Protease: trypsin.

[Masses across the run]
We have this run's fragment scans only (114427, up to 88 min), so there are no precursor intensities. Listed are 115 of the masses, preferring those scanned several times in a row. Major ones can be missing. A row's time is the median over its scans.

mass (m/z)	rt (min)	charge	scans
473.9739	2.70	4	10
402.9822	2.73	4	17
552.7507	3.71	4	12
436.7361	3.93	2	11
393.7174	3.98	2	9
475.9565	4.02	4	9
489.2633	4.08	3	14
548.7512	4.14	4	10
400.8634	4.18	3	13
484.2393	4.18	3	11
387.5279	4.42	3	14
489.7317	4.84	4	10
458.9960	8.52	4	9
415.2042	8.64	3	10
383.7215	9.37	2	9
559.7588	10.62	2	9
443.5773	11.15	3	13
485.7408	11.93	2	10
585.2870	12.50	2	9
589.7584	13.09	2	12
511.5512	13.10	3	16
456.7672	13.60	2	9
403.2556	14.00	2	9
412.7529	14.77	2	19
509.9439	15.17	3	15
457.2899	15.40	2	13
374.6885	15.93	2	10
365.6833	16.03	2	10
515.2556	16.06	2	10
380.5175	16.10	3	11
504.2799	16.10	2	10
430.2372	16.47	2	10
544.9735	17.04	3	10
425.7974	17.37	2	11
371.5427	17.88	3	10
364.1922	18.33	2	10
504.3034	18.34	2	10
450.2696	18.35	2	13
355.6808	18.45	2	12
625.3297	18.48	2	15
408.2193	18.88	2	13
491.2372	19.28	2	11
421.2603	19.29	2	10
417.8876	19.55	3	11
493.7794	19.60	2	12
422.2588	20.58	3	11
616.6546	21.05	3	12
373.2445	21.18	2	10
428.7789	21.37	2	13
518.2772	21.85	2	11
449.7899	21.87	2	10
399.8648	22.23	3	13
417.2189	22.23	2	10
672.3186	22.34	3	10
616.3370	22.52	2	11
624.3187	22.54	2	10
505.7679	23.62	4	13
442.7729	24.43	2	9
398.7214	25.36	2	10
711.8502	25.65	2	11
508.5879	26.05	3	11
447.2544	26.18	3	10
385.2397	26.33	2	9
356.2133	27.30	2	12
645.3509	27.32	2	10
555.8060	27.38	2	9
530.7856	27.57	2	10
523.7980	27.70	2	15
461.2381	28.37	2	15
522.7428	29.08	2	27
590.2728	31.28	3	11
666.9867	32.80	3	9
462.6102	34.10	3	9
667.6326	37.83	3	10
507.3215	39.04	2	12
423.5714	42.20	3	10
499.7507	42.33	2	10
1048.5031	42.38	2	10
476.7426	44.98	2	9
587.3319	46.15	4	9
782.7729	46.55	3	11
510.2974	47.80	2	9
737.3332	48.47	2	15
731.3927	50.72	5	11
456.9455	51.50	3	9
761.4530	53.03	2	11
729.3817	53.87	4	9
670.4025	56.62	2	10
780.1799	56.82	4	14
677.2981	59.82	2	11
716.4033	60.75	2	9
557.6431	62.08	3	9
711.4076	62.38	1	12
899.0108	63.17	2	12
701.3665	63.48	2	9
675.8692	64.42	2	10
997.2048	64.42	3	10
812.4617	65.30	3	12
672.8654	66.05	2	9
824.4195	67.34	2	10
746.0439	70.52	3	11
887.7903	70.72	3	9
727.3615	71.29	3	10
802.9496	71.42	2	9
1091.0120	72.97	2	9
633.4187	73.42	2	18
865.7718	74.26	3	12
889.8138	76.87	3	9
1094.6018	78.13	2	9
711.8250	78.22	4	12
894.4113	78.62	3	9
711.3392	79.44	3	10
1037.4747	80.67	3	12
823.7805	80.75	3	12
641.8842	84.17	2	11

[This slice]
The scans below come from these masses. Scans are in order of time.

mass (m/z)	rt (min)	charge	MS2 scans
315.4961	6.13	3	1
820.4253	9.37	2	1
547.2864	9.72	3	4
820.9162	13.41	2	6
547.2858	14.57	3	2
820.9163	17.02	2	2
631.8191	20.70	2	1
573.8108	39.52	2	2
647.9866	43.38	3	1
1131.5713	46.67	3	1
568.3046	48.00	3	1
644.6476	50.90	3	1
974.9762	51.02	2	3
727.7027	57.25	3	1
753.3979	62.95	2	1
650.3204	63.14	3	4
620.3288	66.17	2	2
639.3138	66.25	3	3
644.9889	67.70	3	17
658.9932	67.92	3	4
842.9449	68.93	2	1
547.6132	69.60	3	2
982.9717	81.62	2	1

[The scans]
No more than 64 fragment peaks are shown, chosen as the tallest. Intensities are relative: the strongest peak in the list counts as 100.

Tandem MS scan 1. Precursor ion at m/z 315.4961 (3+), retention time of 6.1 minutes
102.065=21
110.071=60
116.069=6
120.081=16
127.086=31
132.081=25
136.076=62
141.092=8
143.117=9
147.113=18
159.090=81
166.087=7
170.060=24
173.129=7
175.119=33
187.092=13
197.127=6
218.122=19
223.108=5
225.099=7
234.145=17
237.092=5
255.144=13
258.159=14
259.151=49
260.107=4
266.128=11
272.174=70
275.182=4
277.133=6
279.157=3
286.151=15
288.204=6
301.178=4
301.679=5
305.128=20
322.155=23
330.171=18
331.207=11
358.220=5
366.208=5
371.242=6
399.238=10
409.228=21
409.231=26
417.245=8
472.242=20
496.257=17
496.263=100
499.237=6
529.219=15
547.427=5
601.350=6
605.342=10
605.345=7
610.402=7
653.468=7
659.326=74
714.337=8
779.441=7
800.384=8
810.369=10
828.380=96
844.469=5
Peaks accounted for:
175.119,y1
272.174,y2
409.231,y3
496.263,y4
659.326,y5
255.144,y2-NH3
828.380,y6-NH3
258.159,a2
225.099,internal SH
110.071,imm(H)
136.076,imm(Y)
159.090,imm(W)
Proposed sequence: VWYSHPR (near certain, 99%)

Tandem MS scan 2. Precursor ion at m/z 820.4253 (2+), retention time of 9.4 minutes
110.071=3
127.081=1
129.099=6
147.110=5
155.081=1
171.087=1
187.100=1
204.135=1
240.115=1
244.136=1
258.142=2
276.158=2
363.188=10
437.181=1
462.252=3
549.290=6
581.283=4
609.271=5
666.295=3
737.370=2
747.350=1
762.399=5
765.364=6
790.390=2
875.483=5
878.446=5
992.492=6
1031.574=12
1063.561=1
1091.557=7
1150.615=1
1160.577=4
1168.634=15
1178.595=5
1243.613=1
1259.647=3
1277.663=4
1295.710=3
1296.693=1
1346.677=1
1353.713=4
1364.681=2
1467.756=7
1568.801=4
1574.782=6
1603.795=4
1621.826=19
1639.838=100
Peaks accounted for:
147.110,y1
276.158,y2
363.188,y3
462.252,y4
549.290,y5
762.399,y7
875.483,y8
1031.574,y10
1168.634,y11
1296.693,y13
1353.713,y14
1467.756,y15
1568.801,y16
609.271,b7
666.295,b8
765.364,b9
878.446,b10
992.492,b11
1091.557,b12
1178.595,b13
1277.663,b14
1364.681,b15
258.142,y2-H2O
1150.615,y11-H2O
155.081,b2-H2O
747.350,b9-H2O
1160.577,b13-H2O
581.283,b13-NH3^2+
1259.647,b14-H2O
1346.677,b15-H2O
737.370,a9
1063.561,a12
1639.838,parent
110.071,imm(H)
Proposed sequence: ATNGGAHGVINVSVSEK (near certain, 99%)

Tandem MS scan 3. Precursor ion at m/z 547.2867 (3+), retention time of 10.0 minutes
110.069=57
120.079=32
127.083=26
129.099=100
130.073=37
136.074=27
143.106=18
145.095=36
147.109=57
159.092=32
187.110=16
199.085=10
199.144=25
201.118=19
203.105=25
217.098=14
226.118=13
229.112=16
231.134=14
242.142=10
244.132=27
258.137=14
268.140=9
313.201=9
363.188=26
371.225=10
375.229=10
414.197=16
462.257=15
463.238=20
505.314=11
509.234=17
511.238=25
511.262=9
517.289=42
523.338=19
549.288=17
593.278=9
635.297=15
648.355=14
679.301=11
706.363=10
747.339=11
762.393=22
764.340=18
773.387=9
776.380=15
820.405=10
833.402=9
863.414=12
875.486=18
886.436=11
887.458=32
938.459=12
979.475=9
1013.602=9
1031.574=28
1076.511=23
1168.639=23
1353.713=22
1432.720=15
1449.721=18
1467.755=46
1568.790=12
Same neutral mass as scan 2, at another charge. Shared peaks include that scan's y5, y7, y8, y10, y11, y14, y15 and y16.
Peaks accounted for:
363.188,y3
462.257,y4
549.288,y5
648.355,y6
762.393,y7
875.486,y8
1031.574,y10
1168.639,y11
1353.713,y14
1467.755,y15
1568.790,y16
145.095,a2
110.069,imm(H)
Proposed sequence: ATNGGAHGVINVSVSEK (near certain, 99%)

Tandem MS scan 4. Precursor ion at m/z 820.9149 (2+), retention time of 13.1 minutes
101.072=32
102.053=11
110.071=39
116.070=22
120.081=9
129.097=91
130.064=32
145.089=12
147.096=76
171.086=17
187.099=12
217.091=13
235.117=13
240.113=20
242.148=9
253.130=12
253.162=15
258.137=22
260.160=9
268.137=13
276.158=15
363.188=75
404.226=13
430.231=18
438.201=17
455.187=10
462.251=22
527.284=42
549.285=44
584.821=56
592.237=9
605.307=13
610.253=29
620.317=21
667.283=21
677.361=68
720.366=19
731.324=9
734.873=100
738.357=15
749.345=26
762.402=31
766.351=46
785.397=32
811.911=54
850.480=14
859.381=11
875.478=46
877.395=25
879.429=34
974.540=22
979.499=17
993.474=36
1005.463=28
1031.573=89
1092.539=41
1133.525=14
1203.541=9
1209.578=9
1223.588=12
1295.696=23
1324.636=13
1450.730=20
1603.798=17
Against scan 3, the neutral mass is about 0.98 Da heavier. The peaks in common include that scan's y3, y4, y5, y7, y8 and y10.
Peaks accounted for:
276.158,y2
363.188,y3
462.251,y4
549.285,y5
762.402,y7
875.478,y8
974.540,y9
1031.573,y10
584.821,y11^2+
677.361,y14^2+
734.873,y15^2+
785.397,y16^2+
610.253,b7
667.283,b8
766.351,b9
879.429,b10
993.474,b11
1092.539,b12
1450.730,y15-H2O
455.187,b6-H2O
592.237,b7-H2O
738.357,a9
811.911,parent-H2O^2+
110.071,imm(H)
Proposed sequence: ATN[Deamidated]GGAHGVINVSVSEK (near certain, 99%)

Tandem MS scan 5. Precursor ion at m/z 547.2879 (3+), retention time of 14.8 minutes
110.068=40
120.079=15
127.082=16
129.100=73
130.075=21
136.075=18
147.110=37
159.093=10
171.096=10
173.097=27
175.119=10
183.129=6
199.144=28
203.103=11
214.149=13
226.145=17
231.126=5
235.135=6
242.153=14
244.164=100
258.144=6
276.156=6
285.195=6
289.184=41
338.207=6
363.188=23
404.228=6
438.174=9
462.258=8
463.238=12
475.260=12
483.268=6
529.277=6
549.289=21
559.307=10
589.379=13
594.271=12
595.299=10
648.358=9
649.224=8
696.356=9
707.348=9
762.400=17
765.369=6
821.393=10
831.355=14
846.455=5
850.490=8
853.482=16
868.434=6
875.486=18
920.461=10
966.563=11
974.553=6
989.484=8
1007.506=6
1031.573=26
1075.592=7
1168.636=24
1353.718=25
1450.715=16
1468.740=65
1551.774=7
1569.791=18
Same precursor as scan 3, but 5 min later. The peaks in common include scan 3's y4, y5, y6, y7, y8, y10, y11 and y14.
Peaks accounted for:
276.156,y2
363.188,y3
462.258,y4
549.289,y5
648.358,y6
762.400,y7
875.486,y8
974.553,y9
1031.573,y10
1168.636,y11
1353.718,y14
765.369,b9
258.144,y2-H2O
1551.774,y16-NH3
Proposed sequence: ATNGGAHGVINVSVSEK (very likely, 90%)

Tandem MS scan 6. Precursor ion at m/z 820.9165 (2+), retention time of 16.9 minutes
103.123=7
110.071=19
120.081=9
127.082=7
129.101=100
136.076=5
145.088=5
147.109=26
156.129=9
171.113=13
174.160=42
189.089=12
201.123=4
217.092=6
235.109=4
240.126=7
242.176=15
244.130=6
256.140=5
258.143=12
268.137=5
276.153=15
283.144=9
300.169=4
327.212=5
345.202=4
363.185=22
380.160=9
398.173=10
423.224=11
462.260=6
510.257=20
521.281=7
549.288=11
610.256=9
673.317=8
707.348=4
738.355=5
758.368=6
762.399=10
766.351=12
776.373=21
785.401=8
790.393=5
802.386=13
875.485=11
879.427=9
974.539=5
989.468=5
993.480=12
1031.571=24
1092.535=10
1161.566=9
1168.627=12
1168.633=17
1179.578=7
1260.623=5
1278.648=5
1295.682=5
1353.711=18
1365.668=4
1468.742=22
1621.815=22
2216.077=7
Same precursor as scan 4, but 4 min later. Recurring here: scan 4's y3, y4, y5, y7, y8, y9, y10 and y16^2+.
Peaks accounted for:
276.153,y2
363.185,y3
462.260,y4
549.288,y5
762.399,y7
875.485,y8
974.539,y9
1031.571,y10
1168.633,y11
1353.711,y14
1468.742,y15
785.401,y16^2+
610.256,b7
766.351,b9
879.427,b10
993.480,b11
1092.535,b12
1179.578,b13
1278.648,b14
1365.668,b15
129.101,y1-H2O
258.143,y2-H2O
1161.566,b13-H2O
1260.623,b14-H2O
738.355,a9
110.071,imm(H)
Proposed sequence: ATN[Deamidated]GGAHGVINVSVSEK (near certain, 98%)

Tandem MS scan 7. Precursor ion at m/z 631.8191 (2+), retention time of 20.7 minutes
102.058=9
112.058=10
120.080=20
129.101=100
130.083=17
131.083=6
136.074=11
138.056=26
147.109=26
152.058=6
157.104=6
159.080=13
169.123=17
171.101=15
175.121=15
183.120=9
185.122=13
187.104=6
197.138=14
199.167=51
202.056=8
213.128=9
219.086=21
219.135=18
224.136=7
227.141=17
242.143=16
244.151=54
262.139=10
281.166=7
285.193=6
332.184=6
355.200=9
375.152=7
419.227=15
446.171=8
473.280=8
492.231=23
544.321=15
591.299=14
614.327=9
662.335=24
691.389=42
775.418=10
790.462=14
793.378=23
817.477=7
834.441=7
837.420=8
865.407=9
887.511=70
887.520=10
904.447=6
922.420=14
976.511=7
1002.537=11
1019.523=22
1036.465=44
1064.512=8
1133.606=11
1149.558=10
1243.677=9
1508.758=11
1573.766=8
Peaks accounted for:
262.139,y2
492.231,y4
591.299,y5
662.335,y6
793.378,y7
922.420,y8
1036.465,y9
1149.558,y10
129.101,y1-H2O
Proposed sequence: LLNEMAVTEDK (near certain, 99%)

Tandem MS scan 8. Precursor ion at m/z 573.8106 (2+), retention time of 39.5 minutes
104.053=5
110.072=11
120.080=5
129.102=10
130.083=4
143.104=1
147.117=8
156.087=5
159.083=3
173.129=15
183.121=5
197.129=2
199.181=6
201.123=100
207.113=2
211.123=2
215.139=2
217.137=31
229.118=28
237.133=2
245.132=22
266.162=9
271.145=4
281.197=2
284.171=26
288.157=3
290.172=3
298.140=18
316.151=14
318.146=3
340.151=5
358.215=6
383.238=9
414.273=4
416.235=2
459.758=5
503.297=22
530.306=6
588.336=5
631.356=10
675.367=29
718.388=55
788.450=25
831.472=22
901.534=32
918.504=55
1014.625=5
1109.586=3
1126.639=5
Peaks accounted for:
284.171,y2
383.238,y3
530.306,y4
631.356,y5
718.388,y6
831.472,y7
416.235,y7^2+
918.504,y8
459.758,y8^2+
229.118,b2
316.151,b3
129.102,y1-H2O
266.162,y2-H2O
298.140,b3-H2O
201.123,a2
288.157,a3
237.133,internal VH
110.072,imm(H)
120.080,imm(F)
Proposed sequence: DLSLSTFVHK (near certain, 99%)

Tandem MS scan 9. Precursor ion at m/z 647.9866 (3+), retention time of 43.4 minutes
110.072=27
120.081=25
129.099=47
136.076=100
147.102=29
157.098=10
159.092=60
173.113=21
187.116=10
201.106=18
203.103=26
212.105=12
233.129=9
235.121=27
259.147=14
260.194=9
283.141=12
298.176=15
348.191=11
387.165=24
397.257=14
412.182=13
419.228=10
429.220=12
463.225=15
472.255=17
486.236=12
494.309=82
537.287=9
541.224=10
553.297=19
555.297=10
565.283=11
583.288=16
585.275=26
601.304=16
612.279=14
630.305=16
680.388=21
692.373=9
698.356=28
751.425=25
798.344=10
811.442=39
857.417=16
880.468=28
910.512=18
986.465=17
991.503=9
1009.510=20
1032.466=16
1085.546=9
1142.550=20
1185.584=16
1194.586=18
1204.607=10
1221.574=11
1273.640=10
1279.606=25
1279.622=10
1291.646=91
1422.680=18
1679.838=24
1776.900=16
Peaks accounted for:
260.194,y2
397.257,y3
494.309,y4
680.388,y5
751.425,y6
880.468,y7
1009.510,y8
1194.586,y11
1291.646,y12
1422.680,y13
991.503,y8-H2O
1273.640,y12-H2O
387.165,b4-H2O
212.105,internal PGG
235.121,internal PH
283.141,internal PGGA
298.176,internal PSL
412.182,internal PGGAE
429.220,internal PSLM
541.224,internal PGGAEE
583.288,internal PSLMPG
110.072,imm(H)
136.076,imm(Y)
159.092,imm(W)
Proposed sequence: YGPSLMPGGAEEAWPHIK isolated at M+2 (near certain, 99%)

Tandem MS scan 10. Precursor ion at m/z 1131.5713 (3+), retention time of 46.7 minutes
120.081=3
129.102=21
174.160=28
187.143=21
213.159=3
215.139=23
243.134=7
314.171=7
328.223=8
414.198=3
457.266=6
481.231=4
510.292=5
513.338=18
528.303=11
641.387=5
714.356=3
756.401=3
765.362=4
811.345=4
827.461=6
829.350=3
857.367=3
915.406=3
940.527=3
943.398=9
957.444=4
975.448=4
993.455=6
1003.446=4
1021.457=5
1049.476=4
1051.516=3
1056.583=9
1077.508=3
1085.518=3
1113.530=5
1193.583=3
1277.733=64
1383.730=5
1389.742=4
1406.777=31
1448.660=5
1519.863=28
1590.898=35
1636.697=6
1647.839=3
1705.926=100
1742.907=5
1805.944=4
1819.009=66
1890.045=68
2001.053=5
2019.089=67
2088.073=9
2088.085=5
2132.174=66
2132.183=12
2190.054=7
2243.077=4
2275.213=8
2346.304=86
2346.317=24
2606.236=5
Peaks accounted for: nothing assigned
Proposed sequence: none found

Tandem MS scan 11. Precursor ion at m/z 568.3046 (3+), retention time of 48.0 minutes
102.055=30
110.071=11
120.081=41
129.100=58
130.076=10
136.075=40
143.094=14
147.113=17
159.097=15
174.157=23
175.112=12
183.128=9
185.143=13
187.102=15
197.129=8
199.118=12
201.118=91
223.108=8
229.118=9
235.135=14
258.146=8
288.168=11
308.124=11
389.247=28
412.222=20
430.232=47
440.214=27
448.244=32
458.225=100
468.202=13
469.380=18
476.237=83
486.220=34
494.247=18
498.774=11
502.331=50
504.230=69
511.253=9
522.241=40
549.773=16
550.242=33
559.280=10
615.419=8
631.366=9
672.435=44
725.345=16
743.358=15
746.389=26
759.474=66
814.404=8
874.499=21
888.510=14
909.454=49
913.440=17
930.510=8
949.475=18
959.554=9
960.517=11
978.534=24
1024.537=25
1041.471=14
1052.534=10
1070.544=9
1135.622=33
Peaks accounted for:
389.247,y3
502.331,y4
615.419,y5
672.435,y6
759.474,y7
888.510,y8
959.554,y9
743.358,b7
814.404,b8
511.253,b5-H2O
725.345,b7-H2O
102.055,imm(E)
Proposed sequence: QLAESVDAESGLLTLR isolated at M+1 (very likely, 90%)

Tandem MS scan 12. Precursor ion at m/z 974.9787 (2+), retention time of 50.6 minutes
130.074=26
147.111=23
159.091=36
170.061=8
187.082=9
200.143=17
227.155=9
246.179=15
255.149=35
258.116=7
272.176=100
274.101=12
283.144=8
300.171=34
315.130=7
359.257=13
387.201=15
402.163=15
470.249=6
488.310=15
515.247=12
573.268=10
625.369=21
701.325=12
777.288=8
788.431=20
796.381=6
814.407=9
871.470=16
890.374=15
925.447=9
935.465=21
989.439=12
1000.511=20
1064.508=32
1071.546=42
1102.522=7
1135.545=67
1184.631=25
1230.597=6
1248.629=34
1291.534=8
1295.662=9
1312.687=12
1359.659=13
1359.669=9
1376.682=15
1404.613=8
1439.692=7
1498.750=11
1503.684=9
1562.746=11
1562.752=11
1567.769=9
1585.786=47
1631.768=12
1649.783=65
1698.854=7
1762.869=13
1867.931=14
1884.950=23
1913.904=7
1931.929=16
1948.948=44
Peaks accounted for:
147.111,y1
246.179,y2
488.310,y4
625.369,y5
788.431,y6
935.465,y7
1064.508,y8
1135.545,y9
1248.629,y10
1376.682,y11
1562.752,y13
1649.783,y14
1762.869,y15
300.171,b2
387.201,b3
573.268,b5
701.325,b6
814.407,b7
871.470,y7-CH4SO
1000.511,y8-CH4SO
1071.546,y9-CH4SO
1184.631,y10-CH4SO
1312.687,y11-CH4SO
1359.659,y11-NH3
1498.750,y13-CH4SO
1585.786,y14-CH4SO
1631.768,y14-H2O
272.176,a2
1948.948,parent
274.101,internal SGE
315.130,internal GEQ
402.163,internal SGEQ
159.091,imm(W)
Proposed sequence: WLSGEQLAEM[Oxidation]YHELVK (near certain, 99%)

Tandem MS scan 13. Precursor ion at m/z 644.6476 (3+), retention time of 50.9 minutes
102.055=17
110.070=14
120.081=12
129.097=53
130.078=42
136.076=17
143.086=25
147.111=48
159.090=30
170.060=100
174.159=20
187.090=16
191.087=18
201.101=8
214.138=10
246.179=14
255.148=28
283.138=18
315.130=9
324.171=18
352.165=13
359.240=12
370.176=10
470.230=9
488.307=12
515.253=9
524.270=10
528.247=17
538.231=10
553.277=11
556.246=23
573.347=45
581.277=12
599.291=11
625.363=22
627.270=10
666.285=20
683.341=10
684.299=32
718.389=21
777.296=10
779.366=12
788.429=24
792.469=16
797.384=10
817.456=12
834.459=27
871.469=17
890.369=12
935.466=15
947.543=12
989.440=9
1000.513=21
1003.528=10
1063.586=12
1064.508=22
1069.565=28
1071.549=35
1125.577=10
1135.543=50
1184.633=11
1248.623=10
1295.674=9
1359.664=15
Peaks accounted for: nothing assigned
Proposed sequence: no peptide assigned

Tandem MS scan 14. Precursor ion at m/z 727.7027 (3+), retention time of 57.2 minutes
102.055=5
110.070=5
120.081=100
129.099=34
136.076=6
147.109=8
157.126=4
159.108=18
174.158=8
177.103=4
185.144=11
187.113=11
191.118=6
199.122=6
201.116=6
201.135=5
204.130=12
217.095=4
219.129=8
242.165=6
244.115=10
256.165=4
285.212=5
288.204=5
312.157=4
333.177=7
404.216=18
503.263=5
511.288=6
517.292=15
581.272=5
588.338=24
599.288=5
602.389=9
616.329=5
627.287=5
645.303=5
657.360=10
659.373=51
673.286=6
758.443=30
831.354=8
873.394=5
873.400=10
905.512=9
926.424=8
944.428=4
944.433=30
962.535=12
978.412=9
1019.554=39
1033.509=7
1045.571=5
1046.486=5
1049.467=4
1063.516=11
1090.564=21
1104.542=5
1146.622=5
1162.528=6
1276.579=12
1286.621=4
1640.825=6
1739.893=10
Peaks accounted for:
333.177,y3
404.216,y4
517.292,y5
588.338,y6
659.373,y7
758.443,y8
905.512,y9
962.535,y10
1019.554,y11
873.394,b9
944.433,b10
1162.528,b12
1276.579,b14
926.424,b10-H2O
256.165,internal AAL
102.055,imm(E)
120.081,imm(F)
Proposed sequence: IKDTN[Deamidated]GAGDAFAGGFVAALAEGK (very likely, 85%)

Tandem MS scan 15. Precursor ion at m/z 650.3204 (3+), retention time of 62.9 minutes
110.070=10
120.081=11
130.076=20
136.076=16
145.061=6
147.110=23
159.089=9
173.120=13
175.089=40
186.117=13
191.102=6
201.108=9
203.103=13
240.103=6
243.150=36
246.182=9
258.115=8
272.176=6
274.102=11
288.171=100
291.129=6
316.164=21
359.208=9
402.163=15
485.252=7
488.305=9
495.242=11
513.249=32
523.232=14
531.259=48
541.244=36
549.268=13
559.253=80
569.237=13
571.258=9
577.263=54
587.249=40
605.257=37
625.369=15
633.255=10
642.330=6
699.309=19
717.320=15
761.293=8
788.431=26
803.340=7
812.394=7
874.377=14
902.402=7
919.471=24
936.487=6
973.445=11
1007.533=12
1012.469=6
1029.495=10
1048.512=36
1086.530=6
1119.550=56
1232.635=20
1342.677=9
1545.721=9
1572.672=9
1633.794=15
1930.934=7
Same neutral mass as scan 12, in a different charge state, but 12 min later. A modification may sit on another residue here, which would move the fragments between the two sites. Recurring here: scan 12's y1, y2, y4, y5 and y6.
Peaks accounted for:
147.110,y1
246.182,y2
488.305,y4
625.369,y5
788.431,y6
919.471,y7
1048.512,y8
1119.550,y9
1232.635,y10
1633.794,y14
316.164,b2
717.320,b6
1342.677,y11-H2O
699.309,b6-H2O
812.394,b7-H2O
1012.469,b9-H2O
1572.672,b13-H2O
175.089,a1
288.171,a2
145.061,internal SG
274.102,internal SGE
402.163,internal SGEQ
110.070,imm(H)
136.076,imm(Y)
159.089,imm(W)
Proposed sequence: W[Oxidation]LSGEQLAEMYHELVK (likely, 75%)

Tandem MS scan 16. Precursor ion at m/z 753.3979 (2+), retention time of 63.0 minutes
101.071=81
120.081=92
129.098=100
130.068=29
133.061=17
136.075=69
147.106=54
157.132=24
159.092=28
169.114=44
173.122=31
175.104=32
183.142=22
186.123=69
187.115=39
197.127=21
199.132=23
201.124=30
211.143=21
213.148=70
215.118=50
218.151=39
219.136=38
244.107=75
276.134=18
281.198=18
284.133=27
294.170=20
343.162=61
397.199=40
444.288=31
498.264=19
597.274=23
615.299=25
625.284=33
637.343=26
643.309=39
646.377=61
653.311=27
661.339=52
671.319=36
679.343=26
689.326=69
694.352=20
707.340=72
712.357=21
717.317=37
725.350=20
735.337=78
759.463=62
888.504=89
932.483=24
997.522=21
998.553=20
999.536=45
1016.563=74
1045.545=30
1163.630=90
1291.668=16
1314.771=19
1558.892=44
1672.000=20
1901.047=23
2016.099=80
Peaks accounted for:
218.151,y2
646.377,y6
759.463,y7
888.504,y8
1016.563,y9
1163.630,y10
343.162,b3
201.124,y2-NH3
998.553,y9-H2O
999.536,y9-NH3
637.343,y11-H2O^2+
101.071,imm(Q)
120.081,imm(F)
Proposed sequence: VDQFQELSDLLAK (near certain, 99%)

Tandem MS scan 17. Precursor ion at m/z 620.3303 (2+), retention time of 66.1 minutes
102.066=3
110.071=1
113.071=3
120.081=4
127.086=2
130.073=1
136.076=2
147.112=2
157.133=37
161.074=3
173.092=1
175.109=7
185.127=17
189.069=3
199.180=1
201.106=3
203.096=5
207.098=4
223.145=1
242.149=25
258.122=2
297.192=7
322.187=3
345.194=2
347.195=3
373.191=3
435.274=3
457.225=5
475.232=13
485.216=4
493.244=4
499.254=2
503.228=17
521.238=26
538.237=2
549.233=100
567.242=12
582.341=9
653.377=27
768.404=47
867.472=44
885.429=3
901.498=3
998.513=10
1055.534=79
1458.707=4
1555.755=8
Peaks accounted for:
322.187,y2
435.274,y3
582.341,y4
653.377,y5
768.404,y6
867.472,y7
998.513,y8
1055.534,y9
185.127,b2
242.149,b3
373.191,b4
157.133,a2
345.194,a4
161.074,internal GM-CO
189.069,internal GM
120.081,imm(F)
Proposed sequence: ALGMVDAFIFR (near certain, 99%)

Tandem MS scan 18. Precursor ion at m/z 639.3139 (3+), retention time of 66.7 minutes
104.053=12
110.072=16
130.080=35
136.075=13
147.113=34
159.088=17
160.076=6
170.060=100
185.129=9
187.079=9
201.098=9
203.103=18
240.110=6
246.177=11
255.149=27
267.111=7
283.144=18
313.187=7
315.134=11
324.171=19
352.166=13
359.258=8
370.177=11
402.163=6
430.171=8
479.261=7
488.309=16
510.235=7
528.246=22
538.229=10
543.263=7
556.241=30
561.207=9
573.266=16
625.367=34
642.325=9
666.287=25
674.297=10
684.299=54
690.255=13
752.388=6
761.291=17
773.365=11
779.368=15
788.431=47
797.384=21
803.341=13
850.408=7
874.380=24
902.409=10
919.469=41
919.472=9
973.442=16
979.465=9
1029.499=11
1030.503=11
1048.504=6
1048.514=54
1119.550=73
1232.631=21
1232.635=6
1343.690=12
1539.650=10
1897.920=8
Peaks accounted for: nothing assigned
Proposed sequence: none found

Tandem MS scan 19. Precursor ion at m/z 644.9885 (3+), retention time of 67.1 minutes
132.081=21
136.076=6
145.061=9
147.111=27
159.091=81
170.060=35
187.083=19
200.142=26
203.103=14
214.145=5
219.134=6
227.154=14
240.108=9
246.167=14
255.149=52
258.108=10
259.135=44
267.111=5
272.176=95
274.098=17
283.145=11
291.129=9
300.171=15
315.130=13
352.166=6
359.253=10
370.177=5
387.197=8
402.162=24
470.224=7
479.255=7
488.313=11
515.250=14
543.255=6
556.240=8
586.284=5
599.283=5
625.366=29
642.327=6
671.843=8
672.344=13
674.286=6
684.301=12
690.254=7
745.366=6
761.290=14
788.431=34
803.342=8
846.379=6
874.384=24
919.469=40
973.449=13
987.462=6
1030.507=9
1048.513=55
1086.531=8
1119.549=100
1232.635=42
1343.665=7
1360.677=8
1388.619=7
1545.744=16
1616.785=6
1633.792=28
Compared with scan 12, the neutral mass is about 16.00 Da lighter. The peaks in common include scan 12's b2, y1, y4, y5 and y6. Moved by the same mass: scan 12's y7 to 919.469, y8 to 1048.513, y9 to 1119.549, y10 to 1232.635, y14 to 1633.792.
Peaks accounted for:
147.111,y1
488.313,y4
625.366,y5
788.431,y6
919.469,y7
1048.513,y8
1119.549,y9
1232.635,y10
745.366,y12^2+
1633.792,y14
300.171,b2
1030.507,y8-H2O
1343.665,y11-NH3
671.843,y11-H2O^2+
672.344,y11-NH3^2+
684.301,b6-NH3
272.176,a2
145.061,internal SG
258.108,internal EQ
267.111,internal HE
315.130,internal GEQ
402.162,internal SGEQ
543.255,internal YHEL
136.076,imm(Y)
159.091,imm(W)
Proposed sequence: WLSGEQLAEMYHELVK (near certain, 99%)

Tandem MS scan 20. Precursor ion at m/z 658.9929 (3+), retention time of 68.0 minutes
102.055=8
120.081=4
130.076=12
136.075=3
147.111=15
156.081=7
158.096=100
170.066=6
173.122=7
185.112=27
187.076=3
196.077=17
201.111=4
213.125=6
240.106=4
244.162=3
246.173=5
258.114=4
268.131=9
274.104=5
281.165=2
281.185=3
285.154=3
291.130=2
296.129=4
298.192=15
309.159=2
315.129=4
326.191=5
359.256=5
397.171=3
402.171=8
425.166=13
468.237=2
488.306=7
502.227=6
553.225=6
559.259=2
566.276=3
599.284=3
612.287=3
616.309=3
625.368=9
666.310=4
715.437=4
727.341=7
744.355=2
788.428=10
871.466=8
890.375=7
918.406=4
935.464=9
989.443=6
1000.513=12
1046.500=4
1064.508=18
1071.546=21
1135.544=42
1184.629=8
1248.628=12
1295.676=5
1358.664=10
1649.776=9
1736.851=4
Against scan 12, the neutral mass is about 26.01 Da heavier. Shared peaks include that scan's y4, y5, y6, y7, y8, y9, y10 and y14. Moved by the same mass: that scan's b2 to 326.191, b5 to 599.284, b6 to 727.341.
Peaks accounted for:
147.111,y1
488.306,y4
625.368,y5
788.428,y6
935.464,y7
468.237,y7^2+
1064.508,y8
1135.544,y9
1248.628,y10
1649.776,y14
326.191,b2
599.284,b5
727.341,b6
871.466,y7-CH4SO
1000.513,y8-CH4SO
1046.500,y8-H2O
1071.546,y9-CH4SO
1184.629,y10-CH4SO
616.309,y10-NH3^2+
1358.664,y11-H2O
744.355,y12-H2O^2+
298.192,a2
274.104,internal SGE
315.129,internal GEQ
102.055,imm(E)
136.075,imm(Y)
Proposed sequence: [Delta:H(2)C(2)]-WLSGEQLAEM[Oxidation]YHELVK (very likely, 85%)

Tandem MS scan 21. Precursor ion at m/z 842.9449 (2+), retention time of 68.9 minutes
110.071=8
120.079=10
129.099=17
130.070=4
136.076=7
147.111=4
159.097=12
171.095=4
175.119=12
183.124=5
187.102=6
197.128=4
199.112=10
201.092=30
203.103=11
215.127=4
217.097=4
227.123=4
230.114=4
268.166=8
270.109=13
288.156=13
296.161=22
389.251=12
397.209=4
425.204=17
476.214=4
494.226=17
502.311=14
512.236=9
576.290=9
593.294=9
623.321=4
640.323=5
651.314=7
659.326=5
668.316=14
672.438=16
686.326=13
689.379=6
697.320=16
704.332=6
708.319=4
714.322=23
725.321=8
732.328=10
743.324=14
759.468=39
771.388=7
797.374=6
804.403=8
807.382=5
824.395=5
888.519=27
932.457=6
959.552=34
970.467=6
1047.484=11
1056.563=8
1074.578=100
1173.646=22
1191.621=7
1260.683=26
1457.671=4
Peaks accounted for:
175.119,y1
389.251,y3
672.438,y6
759.468,y7
888.519,y8
959.552,y9
1074.578,y10
1173.646,y11
1260.683,y12
296.161,b3
425.204,b4
512.236,b5
797.374,b8
1056.563,y10-H2O
494.226,b5-H2O
593.294,b6-H2O
708.319,b7-H2O
197.128,a2
268.166,a3
397.209,a4
Proposed sequence: [Gln->pyro-Glu]-QLAESVDAESGLLTLR (near certain, 99%)

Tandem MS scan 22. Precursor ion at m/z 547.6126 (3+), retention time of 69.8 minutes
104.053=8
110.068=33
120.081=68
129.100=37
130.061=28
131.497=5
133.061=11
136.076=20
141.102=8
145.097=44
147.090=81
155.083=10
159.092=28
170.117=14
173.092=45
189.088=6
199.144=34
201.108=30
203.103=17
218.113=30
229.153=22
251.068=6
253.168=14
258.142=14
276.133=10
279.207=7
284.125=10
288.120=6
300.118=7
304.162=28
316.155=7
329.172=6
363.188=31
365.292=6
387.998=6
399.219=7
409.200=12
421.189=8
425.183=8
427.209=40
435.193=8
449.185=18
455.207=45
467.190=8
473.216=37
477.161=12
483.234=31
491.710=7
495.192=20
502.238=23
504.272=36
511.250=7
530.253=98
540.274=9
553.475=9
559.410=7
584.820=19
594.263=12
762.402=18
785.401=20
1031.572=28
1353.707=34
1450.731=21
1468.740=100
Same neutral mass as scan 4, in a different charge state, but 57 min later. Shared peaks include scan 4's y3, y7, y10, y11^2+ and y16^2+.
Peaks accounted for:
363.188,y3
762.402,y7
1031.572,y10
584.820,y11^2+
1353.707,y14
1468.740,y15
785.401,y16^2+
173.092,b2
288.120,b3
258.142,y2-H2O
1450.731,y15-H2O
155.083,b2-H2O
145.097,a2
Proposed sequence: ATN[Deamidated]GGAHGVINVSVSEK (likely, 80%)

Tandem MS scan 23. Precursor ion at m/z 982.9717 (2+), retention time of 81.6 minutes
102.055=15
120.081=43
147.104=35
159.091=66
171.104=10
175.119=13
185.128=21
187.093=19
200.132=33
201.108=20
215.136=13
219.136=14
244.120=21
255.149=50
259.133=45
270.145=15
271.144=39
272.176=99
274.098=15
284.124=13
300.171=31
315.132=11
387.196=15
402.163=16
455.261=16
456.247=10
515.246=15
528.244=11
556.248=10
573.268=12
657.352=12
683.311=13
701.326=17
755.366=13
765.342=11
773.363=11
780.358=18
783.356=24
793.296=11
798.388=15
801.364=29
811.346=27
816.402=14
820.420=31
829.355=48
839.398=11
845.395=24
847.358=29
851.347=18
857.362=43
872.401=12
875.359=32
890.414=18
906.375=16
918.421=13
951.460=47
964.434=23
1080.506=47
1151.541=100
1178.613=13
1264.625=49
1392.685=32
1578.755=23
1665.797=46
Peaks accounted for: nothing assigned
Proposed sequence: unidentified

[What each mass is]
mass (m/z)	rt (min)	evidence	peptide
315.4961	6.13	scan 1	VWYSHPR
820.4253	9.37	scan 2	ATNGGAHGVINVSVSEK
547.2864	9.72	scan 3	ATNGGAHGVINVSVSEK
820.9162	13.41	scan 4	ATN[Deamidated]GGAHGVINVSVSEK
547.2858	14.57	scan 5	ATNGGAHGVINVSVSEK
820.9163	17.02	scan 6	ATN[Deamidated]GGAHGVINVSVSEK
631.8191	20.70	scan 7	LLNEMAVTEDK
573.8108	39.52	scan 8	DLSLSTFVHK
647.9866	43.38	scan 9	YGPSLMPGGAEEAWPHIK isolated at M+2
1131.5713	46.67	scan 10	no label
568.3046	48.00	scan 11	QLAESVDAESGLLTLR isolated at M+1
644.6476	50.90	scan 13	no label
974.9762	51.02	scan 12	WLSGEQLAEM[Oxidation]YHELVK
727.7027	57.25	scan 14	IKDTN[Deamidated]GAGDAFAGGFVAALAEGK
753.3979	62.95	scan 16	VDQFQELSDLLAK
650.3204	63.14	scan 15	W[Oxidation]LSGEQLAEMYHELVK (uncertain)
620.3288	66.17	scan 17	ALGMVDAFIFR
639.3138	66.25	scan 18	no label
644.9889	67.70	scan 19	WLSGEQLAEMYHELVK
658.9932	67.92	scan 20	[Delta:H(2)C(2)]-WLSGEQLAEM[Oxidation]YHELVK
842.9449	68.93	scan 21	[Gln->pyro-Glu]-QLAESVDAESGLLTLR
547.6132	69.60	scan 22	ATN[Deamidated]GGAHGVINVSVSEK (uncertain)
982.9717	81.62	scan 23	no label